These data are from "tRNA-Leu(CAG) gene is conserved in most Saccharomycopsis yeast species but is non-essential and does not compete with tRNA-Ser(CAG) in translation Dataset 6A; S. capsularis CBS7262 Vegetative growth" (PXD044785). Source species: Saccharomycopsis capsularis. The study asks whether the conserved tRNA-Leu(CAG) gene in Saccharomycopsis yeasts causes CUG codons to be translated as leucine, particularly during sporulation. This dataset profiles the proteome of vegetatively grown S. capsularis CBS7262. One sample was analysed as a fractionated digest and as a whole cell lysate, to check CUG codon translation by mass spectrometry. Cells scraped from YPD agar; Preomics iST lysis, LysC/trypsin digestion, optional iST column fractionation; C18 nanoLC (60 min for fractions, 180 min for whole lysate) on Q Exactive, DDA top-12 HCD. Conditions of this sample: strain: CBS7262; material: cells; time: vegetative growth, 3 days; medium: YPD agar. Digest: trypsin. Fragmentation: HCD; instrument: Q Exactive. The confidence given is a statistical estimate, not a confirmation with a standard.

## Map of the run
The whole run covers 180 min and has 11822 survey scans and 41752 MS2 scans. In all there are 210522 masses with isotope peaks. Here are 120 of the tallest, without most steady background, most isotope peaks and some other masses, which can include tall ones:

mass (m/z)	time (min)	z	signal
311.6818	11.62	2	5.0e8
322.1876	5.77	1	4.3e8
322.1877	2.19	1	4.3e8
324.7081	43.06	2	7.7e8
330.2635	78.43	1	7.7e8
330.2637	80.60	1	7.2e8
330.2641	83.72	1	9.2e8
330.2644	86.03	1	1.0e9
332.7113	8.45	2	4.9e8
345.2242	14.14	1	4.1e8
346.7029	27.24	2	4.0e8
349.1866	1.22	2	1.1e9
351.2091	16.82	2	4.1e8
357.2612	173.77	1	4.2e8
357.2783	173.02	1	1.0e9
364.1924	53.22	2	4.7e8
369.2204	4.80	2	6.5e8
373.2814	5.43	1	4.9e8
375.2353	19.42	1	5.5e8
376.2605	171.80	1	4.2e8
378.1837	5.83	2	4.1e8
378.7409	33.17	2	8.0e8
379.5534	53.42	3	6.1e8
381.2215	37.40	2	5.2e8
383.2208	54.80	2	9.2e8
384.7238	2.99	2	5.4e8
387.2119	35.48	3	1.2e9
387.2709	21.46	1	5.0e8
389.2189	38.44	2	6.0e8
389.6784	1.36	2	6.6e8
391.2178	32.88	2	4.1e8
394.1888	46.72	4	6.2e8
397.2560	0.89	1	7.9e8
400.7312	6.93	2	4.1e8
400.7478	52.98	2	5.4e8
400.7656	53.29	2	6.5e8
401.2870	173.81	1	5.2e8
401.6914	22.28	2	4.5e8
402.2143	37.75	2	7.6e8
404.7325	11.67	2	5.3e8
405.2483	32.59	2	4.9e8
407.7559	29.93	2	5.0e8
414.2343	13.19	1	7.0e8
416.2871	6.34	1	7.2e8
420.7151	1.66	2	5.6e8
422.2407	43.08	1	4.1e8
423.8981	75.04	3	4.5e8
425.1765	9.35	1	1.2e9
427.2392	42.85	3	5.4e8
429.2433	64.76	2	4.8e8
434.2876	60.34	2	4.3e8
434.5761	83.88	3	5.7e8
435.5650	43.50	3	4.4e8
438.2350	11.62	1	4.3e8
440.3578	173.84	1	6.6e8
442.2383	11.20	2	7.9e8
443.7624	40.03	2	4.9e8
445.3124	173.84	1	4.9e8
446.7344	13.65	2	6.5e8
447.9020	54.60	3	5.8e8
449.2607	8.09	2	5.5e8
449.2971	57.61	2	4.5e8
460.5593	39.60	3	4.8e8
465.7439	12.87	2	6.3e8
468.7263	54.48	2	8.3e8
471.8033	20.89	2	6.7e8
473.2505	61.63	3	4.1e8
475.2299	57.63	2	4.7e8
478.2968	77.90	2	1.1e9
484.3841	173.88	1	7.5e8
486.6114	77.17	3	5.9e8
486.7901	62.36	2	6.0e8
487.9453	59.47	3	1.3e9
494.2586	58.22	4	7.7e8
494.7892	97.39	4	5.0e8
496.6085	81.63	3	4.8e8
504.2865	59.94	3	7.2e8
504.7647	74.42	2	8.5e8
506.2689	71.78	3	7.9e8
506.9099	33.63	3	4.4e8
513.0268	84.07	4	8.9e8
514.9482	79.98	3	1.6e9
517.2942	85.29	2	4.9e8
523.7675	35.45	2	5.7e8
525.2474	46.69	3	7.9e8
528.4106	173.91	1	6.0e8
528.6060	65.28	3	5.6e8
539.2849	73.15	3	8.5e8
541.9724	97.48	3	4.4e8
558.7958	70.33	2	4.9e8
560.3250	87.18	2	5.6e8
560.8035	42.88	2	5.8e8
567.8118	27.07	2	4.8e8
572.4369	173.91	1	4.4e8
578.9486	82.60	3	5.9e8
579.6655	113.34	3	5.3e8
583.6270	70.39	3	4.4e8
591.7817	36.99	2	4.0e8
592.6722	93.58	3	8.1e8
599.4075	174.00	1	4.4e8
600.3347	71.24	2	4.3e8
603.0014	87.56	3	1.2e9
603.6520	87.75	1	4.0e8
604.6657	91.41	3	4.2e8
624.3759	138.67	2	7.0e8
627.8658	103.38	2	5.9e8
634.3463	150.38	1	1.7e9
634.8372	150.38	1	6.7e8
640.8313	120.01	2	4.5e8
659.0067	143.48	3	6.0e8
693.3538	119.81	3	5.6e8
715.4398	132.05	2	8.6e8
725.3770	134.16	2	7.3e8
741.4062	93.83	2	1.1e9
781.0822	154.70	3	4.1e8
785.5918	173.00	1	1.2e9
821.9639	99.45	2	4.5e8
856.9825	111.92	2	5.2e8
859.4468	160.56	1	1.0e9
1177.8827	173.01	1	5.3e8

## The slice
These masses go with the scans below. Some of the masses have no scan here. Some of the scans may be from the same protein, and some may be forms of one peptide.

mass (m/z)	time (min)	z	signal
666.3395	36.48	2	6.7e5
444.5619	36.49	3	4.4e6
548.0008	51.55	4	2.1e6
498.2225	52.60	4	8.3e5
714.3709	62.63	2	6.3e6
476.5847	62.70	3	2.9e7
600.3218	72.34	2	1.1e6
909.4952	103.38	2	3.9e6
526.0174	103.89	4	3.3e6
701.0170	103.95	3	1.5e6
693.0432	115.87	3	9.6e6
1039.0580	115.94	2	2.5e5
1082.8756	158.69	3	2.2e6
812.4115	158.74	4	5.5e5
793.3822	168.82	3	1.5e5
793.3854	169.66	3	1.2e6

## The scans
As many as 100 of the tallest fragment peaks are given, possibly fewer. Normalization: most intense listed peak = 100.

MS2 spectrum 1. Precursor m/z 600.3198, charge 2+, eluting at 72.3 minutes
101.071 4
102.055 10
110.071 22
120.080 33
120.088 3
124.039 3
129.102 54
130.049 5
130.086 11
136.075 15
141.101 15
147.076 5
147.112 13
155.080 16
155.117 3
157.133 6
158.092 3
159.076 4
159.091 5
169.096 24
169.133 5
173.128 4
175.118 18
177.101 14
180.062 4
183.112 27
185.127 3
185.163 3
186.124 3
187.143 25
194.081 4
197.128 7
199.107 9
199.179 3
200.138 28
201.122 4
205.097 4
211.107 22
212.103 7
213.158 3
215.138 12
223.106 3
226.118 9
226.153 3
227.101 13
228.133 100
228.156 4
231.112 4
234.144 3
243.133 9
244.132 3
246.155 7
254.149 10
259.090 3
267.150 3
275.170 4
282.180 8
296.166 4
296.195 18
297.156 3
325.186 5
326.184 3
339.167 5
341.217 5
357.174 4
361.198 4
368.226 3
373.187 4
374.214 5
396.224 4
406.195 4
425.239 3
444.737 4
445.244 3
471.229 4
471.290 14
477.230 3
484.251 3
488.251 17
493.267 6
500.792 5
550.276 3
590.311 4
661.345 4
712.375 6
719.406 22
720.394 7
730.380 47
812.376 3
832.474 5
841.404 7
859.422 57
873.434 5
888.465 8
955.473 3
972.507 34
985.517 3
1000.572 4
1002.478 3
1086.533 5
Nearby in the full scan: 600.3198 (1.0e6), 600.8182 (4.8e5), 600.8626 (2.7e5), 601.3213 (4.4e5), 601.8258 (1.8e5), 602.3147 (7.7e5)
Peaks accounted for: 101.071 [imm Q] | 102.055 [imm E] | 158.092 [y1-NH3] | 175.118 [y1] | 200.138 [a2] | 211.107 [b2-NH3] | 228.133 [b2] | 246.155 [y2] | 339.167 [internal NIE-H2O] | 341.217 [b3] | 357.174 [internal NIE] | 374.214 [y3] | 471.229 [y4-NH3] | 488.251 [y4] | 730.380 [y6] | 841.404 [y7-H2O] | 859.422 [y7] | 955.473 [y8-NH3] | 972.507 [y8]
Candidate sequences:
1. LNIEELNQAR, near certain
Source protein: Myosin 2 (DASC09_027530, A0AAV5QMN5, Saccharomycopsis crataegensis)

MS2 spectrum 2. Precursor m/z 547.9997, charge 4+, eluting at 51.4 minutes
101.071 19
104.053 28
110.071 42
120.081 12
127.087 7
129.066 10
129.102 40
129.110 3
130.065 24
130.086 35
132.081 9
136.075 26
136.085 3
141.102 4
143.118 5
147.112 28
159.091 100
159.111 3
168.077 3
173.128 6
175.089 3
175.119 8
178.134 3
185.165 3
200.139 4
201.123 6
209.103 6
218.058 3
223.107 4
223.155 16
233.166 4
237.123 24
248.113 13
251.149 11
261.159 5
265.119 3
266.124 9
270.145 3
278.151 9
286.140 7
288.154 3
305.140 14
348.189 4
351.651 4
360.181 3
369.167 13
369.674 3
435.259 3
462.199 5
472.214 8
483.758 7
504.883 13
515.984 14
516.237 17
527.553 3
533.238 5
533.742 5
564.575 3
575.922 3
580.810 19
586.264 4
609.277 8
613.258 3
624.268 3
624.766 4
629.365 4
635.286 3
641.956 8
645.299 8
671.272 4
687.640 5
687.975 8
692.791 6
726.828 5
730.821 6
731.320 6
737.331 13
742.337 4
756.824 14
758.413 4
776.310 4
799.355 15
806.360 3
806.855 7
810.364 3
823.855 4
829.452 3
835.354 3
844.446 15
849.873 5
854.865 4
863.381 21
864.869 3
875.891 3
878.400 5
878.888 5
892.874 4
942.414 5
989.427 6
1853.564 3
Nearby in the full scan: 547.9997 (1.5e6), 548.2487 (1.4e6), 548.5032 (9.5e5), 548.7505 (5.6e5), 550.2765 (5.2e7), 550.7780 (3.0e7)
Peaks accounted for: none made
Candidate sequences: no peptide assigned

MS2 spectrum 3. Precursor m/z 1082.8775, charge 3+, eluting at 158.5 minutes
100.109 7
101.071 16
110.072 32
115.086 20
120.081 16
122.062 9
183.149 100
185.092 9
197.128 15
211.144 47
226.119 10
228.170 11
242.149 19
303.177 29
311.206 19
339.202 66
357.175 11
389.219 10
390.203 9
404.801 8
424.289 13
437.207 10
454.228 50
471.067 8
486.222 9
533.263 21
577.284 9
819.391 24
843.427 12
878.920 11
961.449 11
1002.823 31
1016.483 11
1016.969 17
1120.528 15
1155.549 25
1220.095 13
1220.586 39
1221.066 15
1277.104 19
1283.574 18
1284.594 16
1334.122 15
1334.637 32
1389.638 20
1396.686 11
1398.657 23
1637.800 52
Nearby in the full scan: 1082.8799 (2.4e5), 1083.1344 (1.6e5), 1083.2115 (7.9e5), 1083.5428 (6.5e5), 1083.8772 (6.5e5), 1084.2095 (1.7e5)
Peaks accounted for: 101.071 [a2] | 110.072 [imm H] | 120.081 [imm F] | 183.149 [internal LP-CO] | 185.092 [internal PS] | 211.144 [internal LP] | 242.149 [b3] | 303.177 [y3] | 311.206 [a4] | 339.202 [b4] | 357.175 [internal LQD] | 389.219 [internal FIQ] | 390.203 [internal LEF] | 454.228 [internal PLQD] | 533.263 [y5] | 819.391 [y16++] | 878.920 [y17-H2O++] | 961.449 [y18++] | 1016.483 [y19-H2O++] | 1016.969 [y19-NH3++] | 1120.528 [y11] | 1155.549 [y21++] | 1220.095 [y22++] | 1283.574 [y12] | 1334.122 [y24++] | 1389.638 [y25-NH3++] | 1396.686 [y13] | 1637.800 [y16]
Candidate sequences:
1. AGLPLQDLEFIQFHPSGIYGSGC(+57.02)LITEGAR, very likely
Source protein: Succinate dehydrogenase [ubiquinone] flavoprotein subunit, mitochondrial (DASC09_063460, A0AAV5QX09, Saccharomycopsis crataegensis)

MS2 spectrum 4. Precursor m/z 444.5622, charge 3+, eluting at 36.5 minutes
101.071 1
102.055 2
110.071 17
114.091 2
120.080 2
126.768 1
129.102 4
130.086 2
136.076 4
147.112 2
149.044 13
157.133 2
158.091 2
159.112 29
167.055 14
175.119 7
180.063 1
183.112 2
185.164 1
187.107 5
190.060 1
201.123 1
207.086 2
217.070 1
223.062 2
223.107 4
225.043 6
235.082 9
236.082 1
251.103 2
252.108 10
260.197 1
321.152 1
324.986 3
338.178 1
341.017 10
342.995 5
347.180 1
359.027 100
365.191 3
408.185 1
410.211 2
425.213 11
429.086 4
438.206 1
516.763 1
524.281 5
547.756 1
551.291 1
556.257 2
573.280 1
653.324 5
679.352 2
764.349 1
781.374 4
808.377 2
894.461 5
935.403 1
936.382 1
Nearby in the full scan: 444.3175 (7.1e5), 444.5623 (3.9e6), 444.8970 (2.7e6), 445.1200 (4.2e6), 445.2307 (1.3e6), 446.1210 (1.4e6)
Peaks accounted for: 101.071 [imm Q] | 102.055 [imm E] | 110.071 [imm H] | 136.076 [imm Y] | 158.091 [y1-NH3] | 159.112 [a2] | 175.119 [y1] | 187.107 [b2] | 321.152 [y2-NH3] | 338.178 [y2] | 365.191 [internal NHL] | 408.185 [y3-NH3] | 410.211 [a4] | 425.213 [y3] | 438.206 [b4] | 524.281 [y4] | 551.291 [b5] | 573.280 [y9++] | 653.324 [y5] | 679.352 [b6] | 764.349 [y6-NH3] | 781.374 [y6] | 894.461 [y7]
Candidate sequences:
1. SVNHLQEVSYR, near certain
Source protein: Myosin 2 (DASC09_027530, A0AAV5QMN5, Saccharomycopsis crataegensis)

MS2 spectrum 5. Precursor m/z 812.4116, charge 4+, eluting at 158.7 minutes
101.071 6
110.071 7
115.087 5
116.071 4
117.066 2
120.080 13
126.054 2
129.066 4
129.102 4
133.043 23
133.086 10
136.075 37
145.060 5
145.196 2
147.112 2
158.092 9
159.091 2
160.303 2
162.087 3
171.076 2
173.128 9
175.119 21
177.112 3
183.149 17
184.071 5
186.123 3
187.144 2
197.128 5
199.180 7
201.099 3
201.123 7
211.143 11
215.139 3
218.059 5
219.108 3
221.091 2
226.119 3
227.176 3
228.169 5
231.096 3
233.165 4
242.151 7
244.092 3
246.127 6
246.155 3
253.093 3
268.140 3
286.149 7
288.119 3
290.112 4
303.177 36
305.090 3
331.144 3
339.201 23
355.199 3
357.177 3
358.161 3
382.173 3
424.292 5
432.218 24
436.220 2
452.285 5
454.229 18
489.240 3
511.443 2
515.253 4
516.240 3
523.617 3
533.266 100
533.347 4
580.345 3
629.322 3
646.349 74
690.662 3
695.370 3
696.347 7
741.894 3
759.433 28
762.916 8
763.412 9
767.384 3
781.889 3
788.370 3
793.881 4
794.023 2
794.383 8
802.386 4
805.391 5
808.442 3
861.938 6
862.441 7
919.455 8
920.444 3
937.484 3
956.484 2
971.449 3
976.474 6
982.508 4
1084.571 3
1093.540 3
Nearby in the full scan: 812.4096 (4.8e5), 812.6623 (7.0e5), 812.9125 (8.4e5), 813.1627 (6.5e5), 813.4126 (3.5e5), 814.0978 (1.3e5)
The same neutral mass as scan 3, in a different charge state and at about the same time. Shared peaks include scan 3's b3, b4, y3 and y5.
Peaks accounted for: 101.071 [a2] | 110.071 [imm H] | 117.066 [internal SG-CO] | 120.080 [imm F] | 129.066 [b2] | 133.043 [imm C(cam)] | 136.075 [imm Y] | 145.060 [internal SG] | 158.092 [y1-NH3] | 175.119 [y1] | 183.149 [internal LP-CO] | 187.144 [internal IT-CO] | 197.128 [internal IT-H2O] | 199.180 [internal LI-CO] | 211.143 [internal LP] | 215.139 [internal IT] | 218.059 [internal GC(+57.02)] | 221.091 [internal YG] | 227.176 [internal LI] | 231.096 [internal TE] | 242.151 [b3] | 244.092 [internal QD] | 246.155 [y2] | 286.149 [y3-NH3] | 288.119 [internal TEG] | 303.177 [y3] | 305.090 [internal SGC(+57.02)] | 331.144 [internal GC(+57.02)L] | 339.201 [b4] | 355.199 [internal PSGI] | 357.177 [internal LQD] | 358.161 [internal DLE] | 424.292 [a5] | 432.218 [y4] | 452.285 [b5] | 454.229 [internal PLQD] | 515.253 [y5-H2O] | 516.240 [y5-NH3] | 533.266 [y5] | 580.345 [b6] | 629.322 [y6-NH3] | 646.349 [y6] | 695.370 [b7] | 759.433 [y7] | 808.442 [b8] | 919.455 [y8] | 937.484 [b9] | 976.474 [y9] | 982.508 [b18++] | 1084.571 [b10]
Candidate sequences:
1. AGLPLQDLEFIQFHPSGIYGSGC(+57.02)LITEGAR, near certain
Source protein: Succinate dehydrogenase [ubiquinone] flavoprotein subunit, mitochondrial (DASC09_063460, A0AAV5QX09, Saccharomycopsis crataegensis)

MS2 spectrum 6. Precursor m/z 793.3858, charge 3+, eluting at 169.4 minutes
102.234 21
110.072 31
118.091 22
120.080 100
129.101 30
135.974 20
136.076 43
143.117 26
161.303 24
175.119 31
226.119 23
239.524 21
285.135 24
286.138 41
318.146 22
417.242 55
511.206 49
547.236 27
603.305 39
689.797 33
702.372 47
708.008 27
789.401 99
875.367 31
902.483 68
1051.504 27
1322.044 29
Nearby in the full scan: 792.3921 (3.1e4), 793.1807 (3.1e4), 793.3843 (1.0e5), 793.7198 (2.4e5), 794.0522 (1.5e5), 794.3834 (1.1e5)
Peaks accounted for: 110.072 [imm H] | 120.080 [imm F] | 175.119 [y1] | 285.135 [b2] | 286.138 [internal AVD] | 318.146 [internal M(+15.99)AV] | 417.242 [y3] | 511.206 [b8++] | 603.305 [y5] | 702.372 [y6] | 789.401 [y7] | 902.483 [y8]
Candidate sequences:
1. FHN(+0.98)QFAQM(+15.99)AVDAVLSVADLER, toss-up
2. FHNQ(+0.98)FAQM(+15.99)AVDAVLSVADLER, long shot
3. FHNQFAQ(+0.98)M(+15.99)AVDAVLSVADLER, long shot
Source protein: T-complex protein 1 subunit epsilon (DASC09_047060, A0AAV5QS21, Saccharomycopsis crataegensis)

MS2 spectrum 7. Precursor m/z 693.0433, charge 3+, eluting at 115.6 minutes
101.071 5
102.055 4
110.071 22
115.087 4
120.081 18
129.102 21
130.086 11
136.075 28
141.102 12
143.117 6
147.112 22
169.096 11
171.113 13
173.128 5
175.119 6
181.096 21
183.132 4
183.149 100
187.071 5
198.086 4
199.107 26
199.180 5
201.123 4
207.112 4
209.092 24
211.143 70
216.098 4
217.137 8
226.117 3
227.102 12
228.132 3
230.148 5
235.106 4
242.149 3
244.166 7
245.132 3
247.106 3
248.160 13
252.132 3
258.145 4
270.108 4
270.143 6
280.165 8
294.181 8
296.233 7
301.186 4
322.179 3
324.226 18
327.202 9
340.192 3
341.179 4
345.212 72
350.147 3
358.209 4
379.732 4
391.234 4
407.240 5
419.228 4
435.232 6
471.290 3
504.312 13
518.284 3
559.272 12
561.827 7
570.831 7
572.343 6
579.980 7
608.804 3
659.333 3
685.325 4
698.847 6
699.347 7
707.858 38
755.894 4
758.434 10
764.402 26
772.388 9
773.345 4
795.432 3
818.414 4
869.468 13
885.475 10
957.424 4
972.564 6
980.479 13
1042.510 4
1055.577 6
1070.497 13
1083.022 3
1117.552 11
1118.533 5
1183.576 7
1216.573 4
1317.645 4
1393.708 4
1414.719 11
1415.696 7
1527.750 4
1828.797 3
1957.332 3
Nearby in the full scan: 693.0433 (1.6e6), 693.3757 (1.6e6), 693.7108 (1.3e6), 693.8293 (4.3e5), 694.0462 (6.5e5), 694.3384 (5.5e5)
Peaks accounted for: 102.055 [a1] | 110.071 [imm H] | 129.102 [y1-H2O] | 130.086 [y1-NH3] | 136.075 [imm Y] | 143.117 [internal GI-CO] | 147.112 [y1] | 171.113 [internal GI] | 173.128 [internal TV-CO] | 183.149 [internal PI-CO] | 199.107 [a2] | 201.123 [internal TV] | 209.092 [b2-H2O] | 211.143 [internal PI] | 227.102 [b2] | 228.132 [internal GGI] | 230.148 [y2-H2O] | 248.160 [y2] | 322.179 [b3-H2O] | 324.226 [internal IPI] | 327.202 [y3-H2O] | 340.192 [b3] | 345.212 [y3] | 419.228 [b4-H2O] | 435.232 [internal PTVH] | 559.272 [y10++] | 572.343 [y6] | 579.980 [y16+++] | 608.804 [y11++] | 659.333 [y12++] | 698.847 [y13-H2O++] | 699.347 [y13-NH3++] | 707.858 [y13++] | 755.894 [y14-NH3++] | 764.402 [y14++] | 869.468 [y16++] | 980.479 [y9] | 1117.552 [y10] | 1317.645 [y12] | 1414.719 [y13]
Candidate sequences:
1. EPIPILPTVHYNMGGIPTK, near certain
Source protein: Succinate dehydrogenase [ubiquinone] flavoprotein subunit, mitochondrial (DASC09_063460, A0AAV5QX09, Saccharomycopsis crataegensis)

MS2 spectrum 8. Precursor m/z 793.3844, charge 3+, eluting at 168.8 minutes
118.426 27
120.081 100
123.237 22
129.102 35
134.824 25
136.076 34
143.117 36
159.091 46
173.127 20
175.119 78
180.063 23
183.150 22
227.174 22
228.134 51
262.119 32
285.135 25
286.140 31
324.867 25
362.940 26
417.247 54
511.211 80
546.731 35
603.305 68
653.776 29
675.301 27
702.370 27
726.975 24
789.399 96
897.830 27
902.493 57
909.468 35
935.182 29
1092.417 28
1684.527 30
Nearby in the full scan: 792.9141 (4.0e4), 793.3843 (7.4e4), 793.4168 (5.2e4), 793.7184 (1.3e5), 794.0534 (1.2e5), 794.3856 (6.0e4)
Peaks accounted for: 120.081 [imm F] | 175.119 [y1] | 285.135 [b2] | 286.140 [internal AVD] | 417.247 [y3] | 511.211 [b8++] | 546.731 [b9++] | 603.305 [y5] | 653.776 [b11++] | 675.301 [b5] | 702.370 [y6] | 789.399 [y7] | 902.493 [y8]
Candidate sequences:
1. FHN(+0.98)QFAQM(+15.99)AVDAVLSVADLER, toss-up
2. FHNQ(+0.98)FAQM(+15.99)AVDAVLSVADLER, long shot
3. FHNQFAQ(+0.98)M(+15.99)AVDAVLSVADLER, long shot
Source protein: T-complex protein 1 subunit epsilon (DASC09_047060, A0AAV5QS21, Saccharomycopsis crataegensis)

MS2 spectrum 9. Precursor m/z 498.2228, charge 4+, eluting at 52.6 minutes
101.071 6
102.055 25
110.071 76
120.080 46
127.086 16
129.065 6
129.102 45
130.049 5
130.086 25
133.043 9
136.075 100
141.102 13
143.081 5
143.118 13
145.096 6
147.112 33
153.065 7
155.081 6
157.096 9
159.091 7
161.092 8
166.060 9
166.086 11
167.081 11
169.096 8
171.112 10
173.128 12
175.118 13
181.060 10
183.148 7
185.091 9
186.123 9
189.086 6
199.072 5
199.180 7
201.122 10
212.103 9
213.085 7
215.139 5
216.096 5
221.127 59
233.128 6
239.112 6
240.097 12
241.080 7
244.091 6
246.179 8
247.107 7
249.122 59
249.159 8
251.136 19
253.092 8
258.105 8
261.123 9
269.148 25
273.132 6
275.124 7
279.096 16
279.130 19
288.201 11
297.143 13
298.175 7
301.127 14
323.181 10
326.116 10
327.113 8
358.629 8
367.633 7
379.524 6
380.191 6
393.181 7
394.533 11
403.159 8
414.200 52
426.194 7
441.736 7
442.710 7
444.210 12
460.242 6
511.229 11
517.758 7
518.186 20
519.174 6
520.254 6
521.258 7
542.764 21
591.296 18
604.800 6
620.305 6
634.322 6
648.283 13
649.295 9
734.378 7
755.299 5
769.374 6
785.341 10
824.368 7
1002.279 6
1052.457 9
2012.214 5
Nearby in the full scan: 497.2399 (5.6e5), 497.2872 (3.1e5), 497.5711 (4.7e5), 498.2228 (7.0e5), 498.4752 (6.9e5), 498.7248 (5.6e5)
Peaks accounted for: 101.071 [a1] | 102.055 [imm E] | 110.071 [imm H] | 120.080 [imm F] | 133.043 [imm C(cam)] | 136.075 [imm Y] | 166.086 [y1] | 240.097 [b2-H2O] | 241.080 [b2-NH3] | 258.105 [b2] | 298.175 [internal PSI] | 326.116 [y2] | 393.181 [y5++] | 394.533 [y9+++] | 403.159 [b3-H2O] | 442.710 [y6++] | 511.229 [y3] | 518.186 [b4-H2O] | 519.174 [b4-NH3] | 542.764 [y8++] | 591.296 [y9++] | 648.283 [y4] | 785.341 [y5] | 824.368 [b14-NH3++]
Candidate sequences:
1. QEYDESGPSIVHHK(+57.02)C(+57.02)F, likely
Source protein: Actin (DASC09_057600, A0AAV5QV75, Saccharomycopsis crataegensis), if the peptide is right

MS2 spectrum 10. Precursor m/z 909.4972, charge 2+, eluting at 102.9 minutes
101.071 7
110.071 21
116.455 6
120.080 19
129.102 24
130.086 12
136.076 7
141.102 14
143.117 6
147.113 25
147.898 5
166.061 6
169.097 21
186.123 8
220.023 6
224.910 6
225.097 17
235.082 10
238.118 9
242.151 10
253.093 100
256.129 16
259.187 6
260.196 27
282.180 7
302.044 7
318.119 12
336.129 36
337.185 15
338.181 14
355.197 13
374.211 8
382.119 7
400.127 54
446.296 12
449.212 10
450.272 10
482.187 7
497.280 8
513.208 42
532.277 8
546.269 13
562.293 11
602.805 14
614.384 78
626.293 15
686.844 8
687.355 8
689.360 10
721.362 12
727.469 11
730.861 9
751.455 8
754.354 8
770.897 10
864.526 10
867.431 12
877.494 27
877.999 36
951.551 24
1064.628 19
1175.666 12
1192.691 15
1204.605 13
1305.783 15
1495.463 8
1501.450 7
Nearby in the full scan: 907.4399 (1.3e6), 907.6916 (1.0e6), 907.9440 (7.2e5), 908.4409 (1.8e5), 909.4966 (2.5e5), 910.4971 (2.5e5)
Peaks accounted for: 101.071 [imm Q] | 110.071 [imm H] | 129.102 [y1-H2O] | 130.086 [y1-NH3] | 141.102 [internal PA-CO] | 147.113 [y1] | 169.097 [internal PA] | 225.097 [a2] | 235.082 [b2-H2O] | 238.118 [internal PAS-H2O] | 242.151 [internal LQ] | 253.093 [b2] | 256.129 [internal PAS] | 260.196 [y2] | 282.180 [internal LPA] | 336.129 [b3-CH4SO] | 338.181 [internal LSH] | 355.197 [internal PASV] | 374.211 [internal M(+15.99)LL] | 382.119 [b3-H2O] | 400.127 [b3] | 446.296 [y4] | 449.212 [b4-CH4SO] | 513.208 [b4] | 546.269 [b9++] | 562.293 [b5-CH4SO] | 602.805 [b10++] | 614.384 [y6] | 626.293 [b5] | 686.844 [b12++] | 721.362 [b13-H2O++] | 727.469 [y7] | 754.354 [b6] | 770.897 [b14-H2O++] | 864.526 [y8] | 867.431 [b7] | 877.494 [precursor-CH4SO++] | 877.999 [precursor-CH4SO++ isotope] | 951.551 [y9] | 1064.628 [y10] | 1175.666 [y11-NH3] | 1192.691 [y11] | 1204.605 [b10] | 1305.783 [y12]
Candidate sequences:
1. DHM(+15.99)LLQLSHLPASVLK, near certain
Source protein: Succinate dehydrogenase [ubiquinone] flavoprotein subunit, mitochondrial (DASC09_063460, A0AAV5QX09, Saccharomycopsis crataegensis)

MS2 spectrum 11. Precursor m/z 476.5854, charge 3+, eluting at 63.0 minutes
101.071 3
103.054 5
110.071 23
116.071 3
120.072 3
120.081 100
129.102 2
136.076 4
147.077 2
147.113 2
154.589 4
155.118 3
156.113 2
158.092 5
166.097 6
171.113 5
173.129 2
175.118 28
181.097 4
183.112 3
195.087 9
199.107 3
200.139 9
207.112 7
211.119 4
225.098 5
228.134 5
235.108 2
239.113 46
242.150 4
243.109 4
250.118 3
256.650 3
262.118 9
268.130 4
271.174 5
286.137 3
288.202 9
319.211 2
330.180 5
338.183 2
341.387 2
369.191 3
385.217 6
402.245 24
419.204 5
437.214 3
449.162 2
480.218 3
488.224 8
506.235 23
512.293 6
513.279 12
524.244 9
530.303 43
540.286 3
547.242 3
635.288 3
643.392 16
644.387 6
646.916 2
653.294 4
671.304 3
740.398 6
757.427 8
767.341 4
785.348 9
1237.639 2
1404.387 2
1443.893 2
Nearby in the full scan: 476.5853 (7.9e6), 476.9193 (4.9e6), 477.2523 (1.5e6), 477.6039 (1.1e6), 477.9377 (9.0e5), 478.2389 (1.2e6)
Peaks accounted for: 101.071 [imm Q] | 110.071 [imm H] | 120.081 [imm F] | 158.092 [y1-NH3] | 171.113 [internal TP-CO] | 175.118 [y1] | 181.097 [internal TP-H2O] | 199.107 [internal TP] | 200.139 [internal NI-CO] | 207.112 [internal SF-CO] | 211.119 [a2] | 228.134 [internal NI] | 235.108 [internal SF] | 239.113 [b2] | 242.150 [internal IQ] | 243.109 [internal QN] | 262.118 [internal FN] | 268.130 [internal PTS-H2O] | 271.174 [y2-NH3] | 286.137 [internal PTS] | 288.202 [y2] | 385.217 [y3-NH3] | 402.245 [y3] | 419.204 [b4-H2O] | 437.214 [b4] | 506.235 [b5-H2O] | 512.293 [y4-H2O] | 513.279 [y4-NH3] | 524.244 [b5] | 530.303 [y4] | 643.392 [y5] | 740.398 [y6-NH3] | 757.427 [y6] | 767.341 [b7-H2O] | 785.348 [b7]
Candidate sequences:
1. HTPTSFNIQNIR, near certain
Source protein: Nitroreductase (DASC09_026440, A0AAV5QKS9, Saccharomycopsis crataegensis)

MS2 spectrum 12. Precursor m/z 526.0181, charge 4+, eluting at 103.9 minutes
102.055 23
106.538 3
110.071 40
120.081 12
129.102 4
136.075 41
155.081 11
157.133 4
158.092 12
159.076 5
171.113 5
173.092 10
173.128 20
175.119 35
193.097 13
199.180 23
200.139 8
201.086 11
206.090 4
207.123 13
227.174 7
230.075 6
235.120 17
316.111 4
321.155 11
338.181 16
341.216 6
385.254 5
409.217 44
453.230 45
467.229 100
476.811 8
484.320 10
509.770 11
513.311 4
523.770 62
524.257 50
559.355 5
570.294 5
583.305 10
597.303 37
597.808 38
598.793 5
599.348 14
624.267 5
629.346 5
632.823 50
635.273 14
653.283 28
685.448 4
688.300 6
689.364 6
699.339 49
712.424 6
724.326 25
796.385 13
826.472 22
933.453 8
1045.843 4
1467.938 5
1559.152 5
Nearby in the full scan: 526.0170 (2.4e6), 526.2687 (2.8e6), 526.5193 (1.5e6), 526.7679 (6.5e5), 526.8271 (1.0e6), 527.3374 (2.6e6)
Peaks accounted for: none made
Candidate sequences: unknown

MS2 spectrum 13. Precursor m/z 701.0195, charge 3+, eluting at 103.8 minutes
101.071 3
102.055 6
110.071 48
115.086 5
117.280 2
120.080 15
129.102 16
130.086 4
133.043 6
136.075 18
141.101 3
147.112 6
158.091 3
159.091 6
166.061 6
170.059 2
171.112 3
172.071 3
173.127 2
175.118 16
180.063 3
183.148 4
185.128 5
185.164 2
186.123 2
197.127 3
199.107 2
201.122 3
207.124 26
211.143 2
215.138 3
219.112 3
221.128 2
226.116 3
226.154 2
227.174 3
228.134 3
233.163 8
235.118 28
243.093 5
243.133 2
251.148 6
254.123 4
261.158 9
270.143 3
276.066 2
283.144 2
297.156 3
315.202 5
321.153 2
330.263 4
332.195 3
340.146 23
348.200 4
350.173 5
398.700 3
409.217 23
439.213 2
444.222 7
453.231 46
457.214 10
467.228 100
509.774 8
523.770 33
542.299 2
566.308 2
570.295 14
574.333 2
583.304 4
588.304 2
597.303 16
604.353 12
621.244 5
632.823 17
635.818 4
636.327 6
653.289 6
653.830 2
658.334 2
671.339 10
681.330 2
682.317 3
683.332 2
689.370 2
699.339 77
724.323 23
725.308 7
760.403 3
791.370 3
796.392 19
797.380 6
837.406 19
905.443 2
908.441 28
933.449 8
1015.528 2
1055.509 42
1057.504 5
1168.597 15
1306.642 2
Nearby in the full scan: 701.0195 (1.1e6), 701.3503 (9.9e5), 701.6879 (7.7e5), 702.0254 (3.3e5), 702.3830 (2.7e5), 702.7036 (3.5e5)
Peaks accounted for: none made
Candidate sequences: not identified

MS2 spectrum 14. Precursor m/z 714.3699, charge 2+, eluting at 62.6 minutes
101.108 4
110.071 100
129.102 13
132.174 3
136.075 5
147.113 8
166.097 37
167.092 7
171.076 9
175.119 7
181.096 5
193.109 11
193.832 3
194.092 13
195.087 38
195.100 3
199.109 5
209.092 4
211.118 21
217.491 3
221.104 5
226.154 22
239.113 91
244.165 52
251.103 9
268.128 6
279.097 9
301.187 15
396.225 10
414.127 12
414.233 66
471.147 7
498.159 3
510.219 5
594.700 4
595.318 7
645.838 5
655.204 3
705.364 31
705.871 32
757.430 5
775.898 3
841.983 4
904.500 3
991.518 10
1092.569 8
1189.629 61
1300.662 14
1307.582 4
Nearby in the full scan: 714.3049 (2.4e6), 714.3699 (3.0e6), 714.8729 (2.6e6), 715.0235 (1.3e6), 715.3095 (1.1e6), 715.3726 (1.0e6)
Same neutral mass as scan 11, at another charge and at about the same time. Recurring here: that scan's b2, y1 and y6.
Peaks accounted for: 110.071 [imm H] | 175.119 [y1] | 181.096 [internal TP-H2O] | 199.109 [internal TP] | 211.118 [a2] | 221.104 [b2-H2O] | 239.113 [b2] | 595.318 [y10++] | 645.838 [y11++] | 705.364 [precursor-H2O++] | 705.871 [precursor-NH3++] | 757.430 [y6] | 904.500 [y7] | 991.518 [y8] | 1092.569 [y9] | 1189.629 [y10]
Candidate sequences:
1. HTPTSFNIQNIR, near certain
Source protein: Nitroreductase (DASC09_026440, A0AAV5QKS9, Saccharomycopsis crataegensis)

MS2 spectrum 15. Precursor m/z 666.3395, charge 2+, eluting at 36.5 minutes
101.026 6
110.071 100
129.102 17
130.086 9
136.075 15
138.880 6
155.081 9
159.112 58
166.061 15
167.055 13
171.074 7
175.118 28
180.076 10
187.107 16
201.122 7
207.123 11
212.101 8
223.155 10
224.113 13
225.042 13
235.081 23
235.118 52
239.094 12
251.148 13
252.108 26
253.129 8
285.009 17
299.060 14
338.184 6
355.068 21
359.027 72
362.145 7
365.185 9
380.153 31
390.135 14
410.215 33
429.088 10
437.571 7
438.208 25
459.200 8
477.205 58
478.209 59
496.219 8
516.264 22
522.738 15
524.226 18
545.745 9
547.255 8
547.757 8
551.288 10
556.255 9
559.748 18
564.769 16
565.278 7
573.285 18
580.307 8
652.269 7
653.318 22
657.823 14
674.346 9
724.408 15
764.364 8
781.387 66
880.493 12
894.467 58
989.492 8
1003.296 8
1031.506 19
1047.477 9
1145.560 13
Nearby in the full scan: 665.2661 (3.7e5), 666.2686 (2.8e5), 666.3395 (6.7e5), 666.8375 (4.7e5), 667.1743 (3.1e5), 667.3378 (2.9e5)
Same neutral mass as scan 4, at another charge and at about the same time. Shared peaks include that scan's b4, b5, y1, y2, y5, y6, y7 and y9++.
Peaks accounted for: 110.071 [imm H] | 136.075 [imm Y] | 159.112 [a2] | 175.118 [y1] | 187.107 [b2] | 338.184 [y2] | 410.215 [a4] | 438.208 [b4] | 516.264 [y8++] | 551.288 [b5] | 564.769 [y9-NH3++] | 573.285 [y9++] | 653.318 [y5] | 657.823 [precursor-NH3++] | 764.364 [y6-NH3] | 781.387 [y6] | 894.467 [y7] | 1031.506 [y8] | 1145.560 [y9]
Candidate sequences:
1. SVNHLQEVSYR, near certain
Source protein: Myosin 2 (DASC09_027530, A0AAV5QMN5, Saccharomycopsis crataegensis)

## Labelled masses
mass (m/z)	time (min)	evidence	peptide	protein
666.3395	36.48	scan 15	SVNHLQEVSYR	Myosin 2 (A0AAV5QMN5)
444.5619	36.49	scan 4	SVNHLQEVSYR	Myosin 2 (A0AAV5QMN5)
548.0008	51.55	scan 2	unknown	-
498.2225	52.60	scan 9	QEYDESGPSIVHHK(+57.02)C(+57.02)F (uncertain)	Actin (A0AAV5QV75), if the peptide is right
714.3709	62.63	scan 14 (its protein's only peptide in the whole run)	HTPTSFNIQNIR	Nitroreductase (A0AAV5QKS9) (rests on one peptide)
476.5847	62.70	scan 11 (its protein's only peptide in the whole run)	HTPTSFNIQNIR	Nitroreductase (A0AAV5QKS9) (rests on one peptide)
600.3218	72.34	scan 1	LNIEELNQAR	Myosin 2 (A0AAV5QMN5)
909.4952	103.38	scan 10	DHM(+15.99)LLQLSHLPASVLK	Succinate dehydrogenase [ubiquinone] flavoprotein subunit, mitochondrial (A0AAV5QX09)
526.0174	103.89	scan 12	unknown	-
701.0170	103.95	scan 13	unknown	-
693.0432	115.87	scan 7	EPIPILPTVHYNMGGIPTK	Succinate dehydrogenase [ubiquinone] flavoprotein subunit, mitochondrial (A0AAV5QX09)
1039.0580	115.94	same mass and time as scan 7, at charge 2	EPIPILPTVHYNMGGIPTK	Succinate dehydrogenase [ubiquinone] flavoprotein subunit, mitochondrial (A0AAV5QX09)
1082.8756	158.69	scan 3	AGLPLQDLEFIQFHPSGIYGSGC(+57.02)LITEGAR	Succinate dehydrogenase [ubiquinone] flavoprotein subunit, mitochondrial (A0AAV5QX09)
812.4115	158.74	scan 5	AGLPLQDLEFIQFHPSGIYGSGC(+57.02)LITEGAR	Succinate dehydrogenase [ubiquinone] flavoprotein subunit, mitochondrial (A0AAV5QX09)
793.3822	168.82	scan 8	FHN(+0.98)QFAQM(+15.99)AVDAVLSVADLER (site uncertain)	T-complex protein 1 subunit epsilon (A0AAV5QS21)
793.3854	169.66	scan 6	FHN(+0.98)QFAQM(+15.99)AVDAVLSVADLER (uncertain)	T-complex protein 1 subunit epsilon (A0AAV5QS21)

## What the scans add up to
- Scans 1, 4 and 15: 2 peptides of Myosin 2 (DASC09_027530, A0AAV5QMN5, Saccharomycopsis crataegensis). These scans cover residues 951-961 and 1063-1072 of its 1607 residues.
- Scans 3, 5, 7 and 10: 3 peptides of Succinate dehydrogenase [ubiquinone] flavoprotein subunit, mitochondrial (DASC09_063460, A0AAV5QX09, Saccharomycopsis crataegensis). These scans cover residues 280-309, 359-374 and 395-413 of its 645 residues.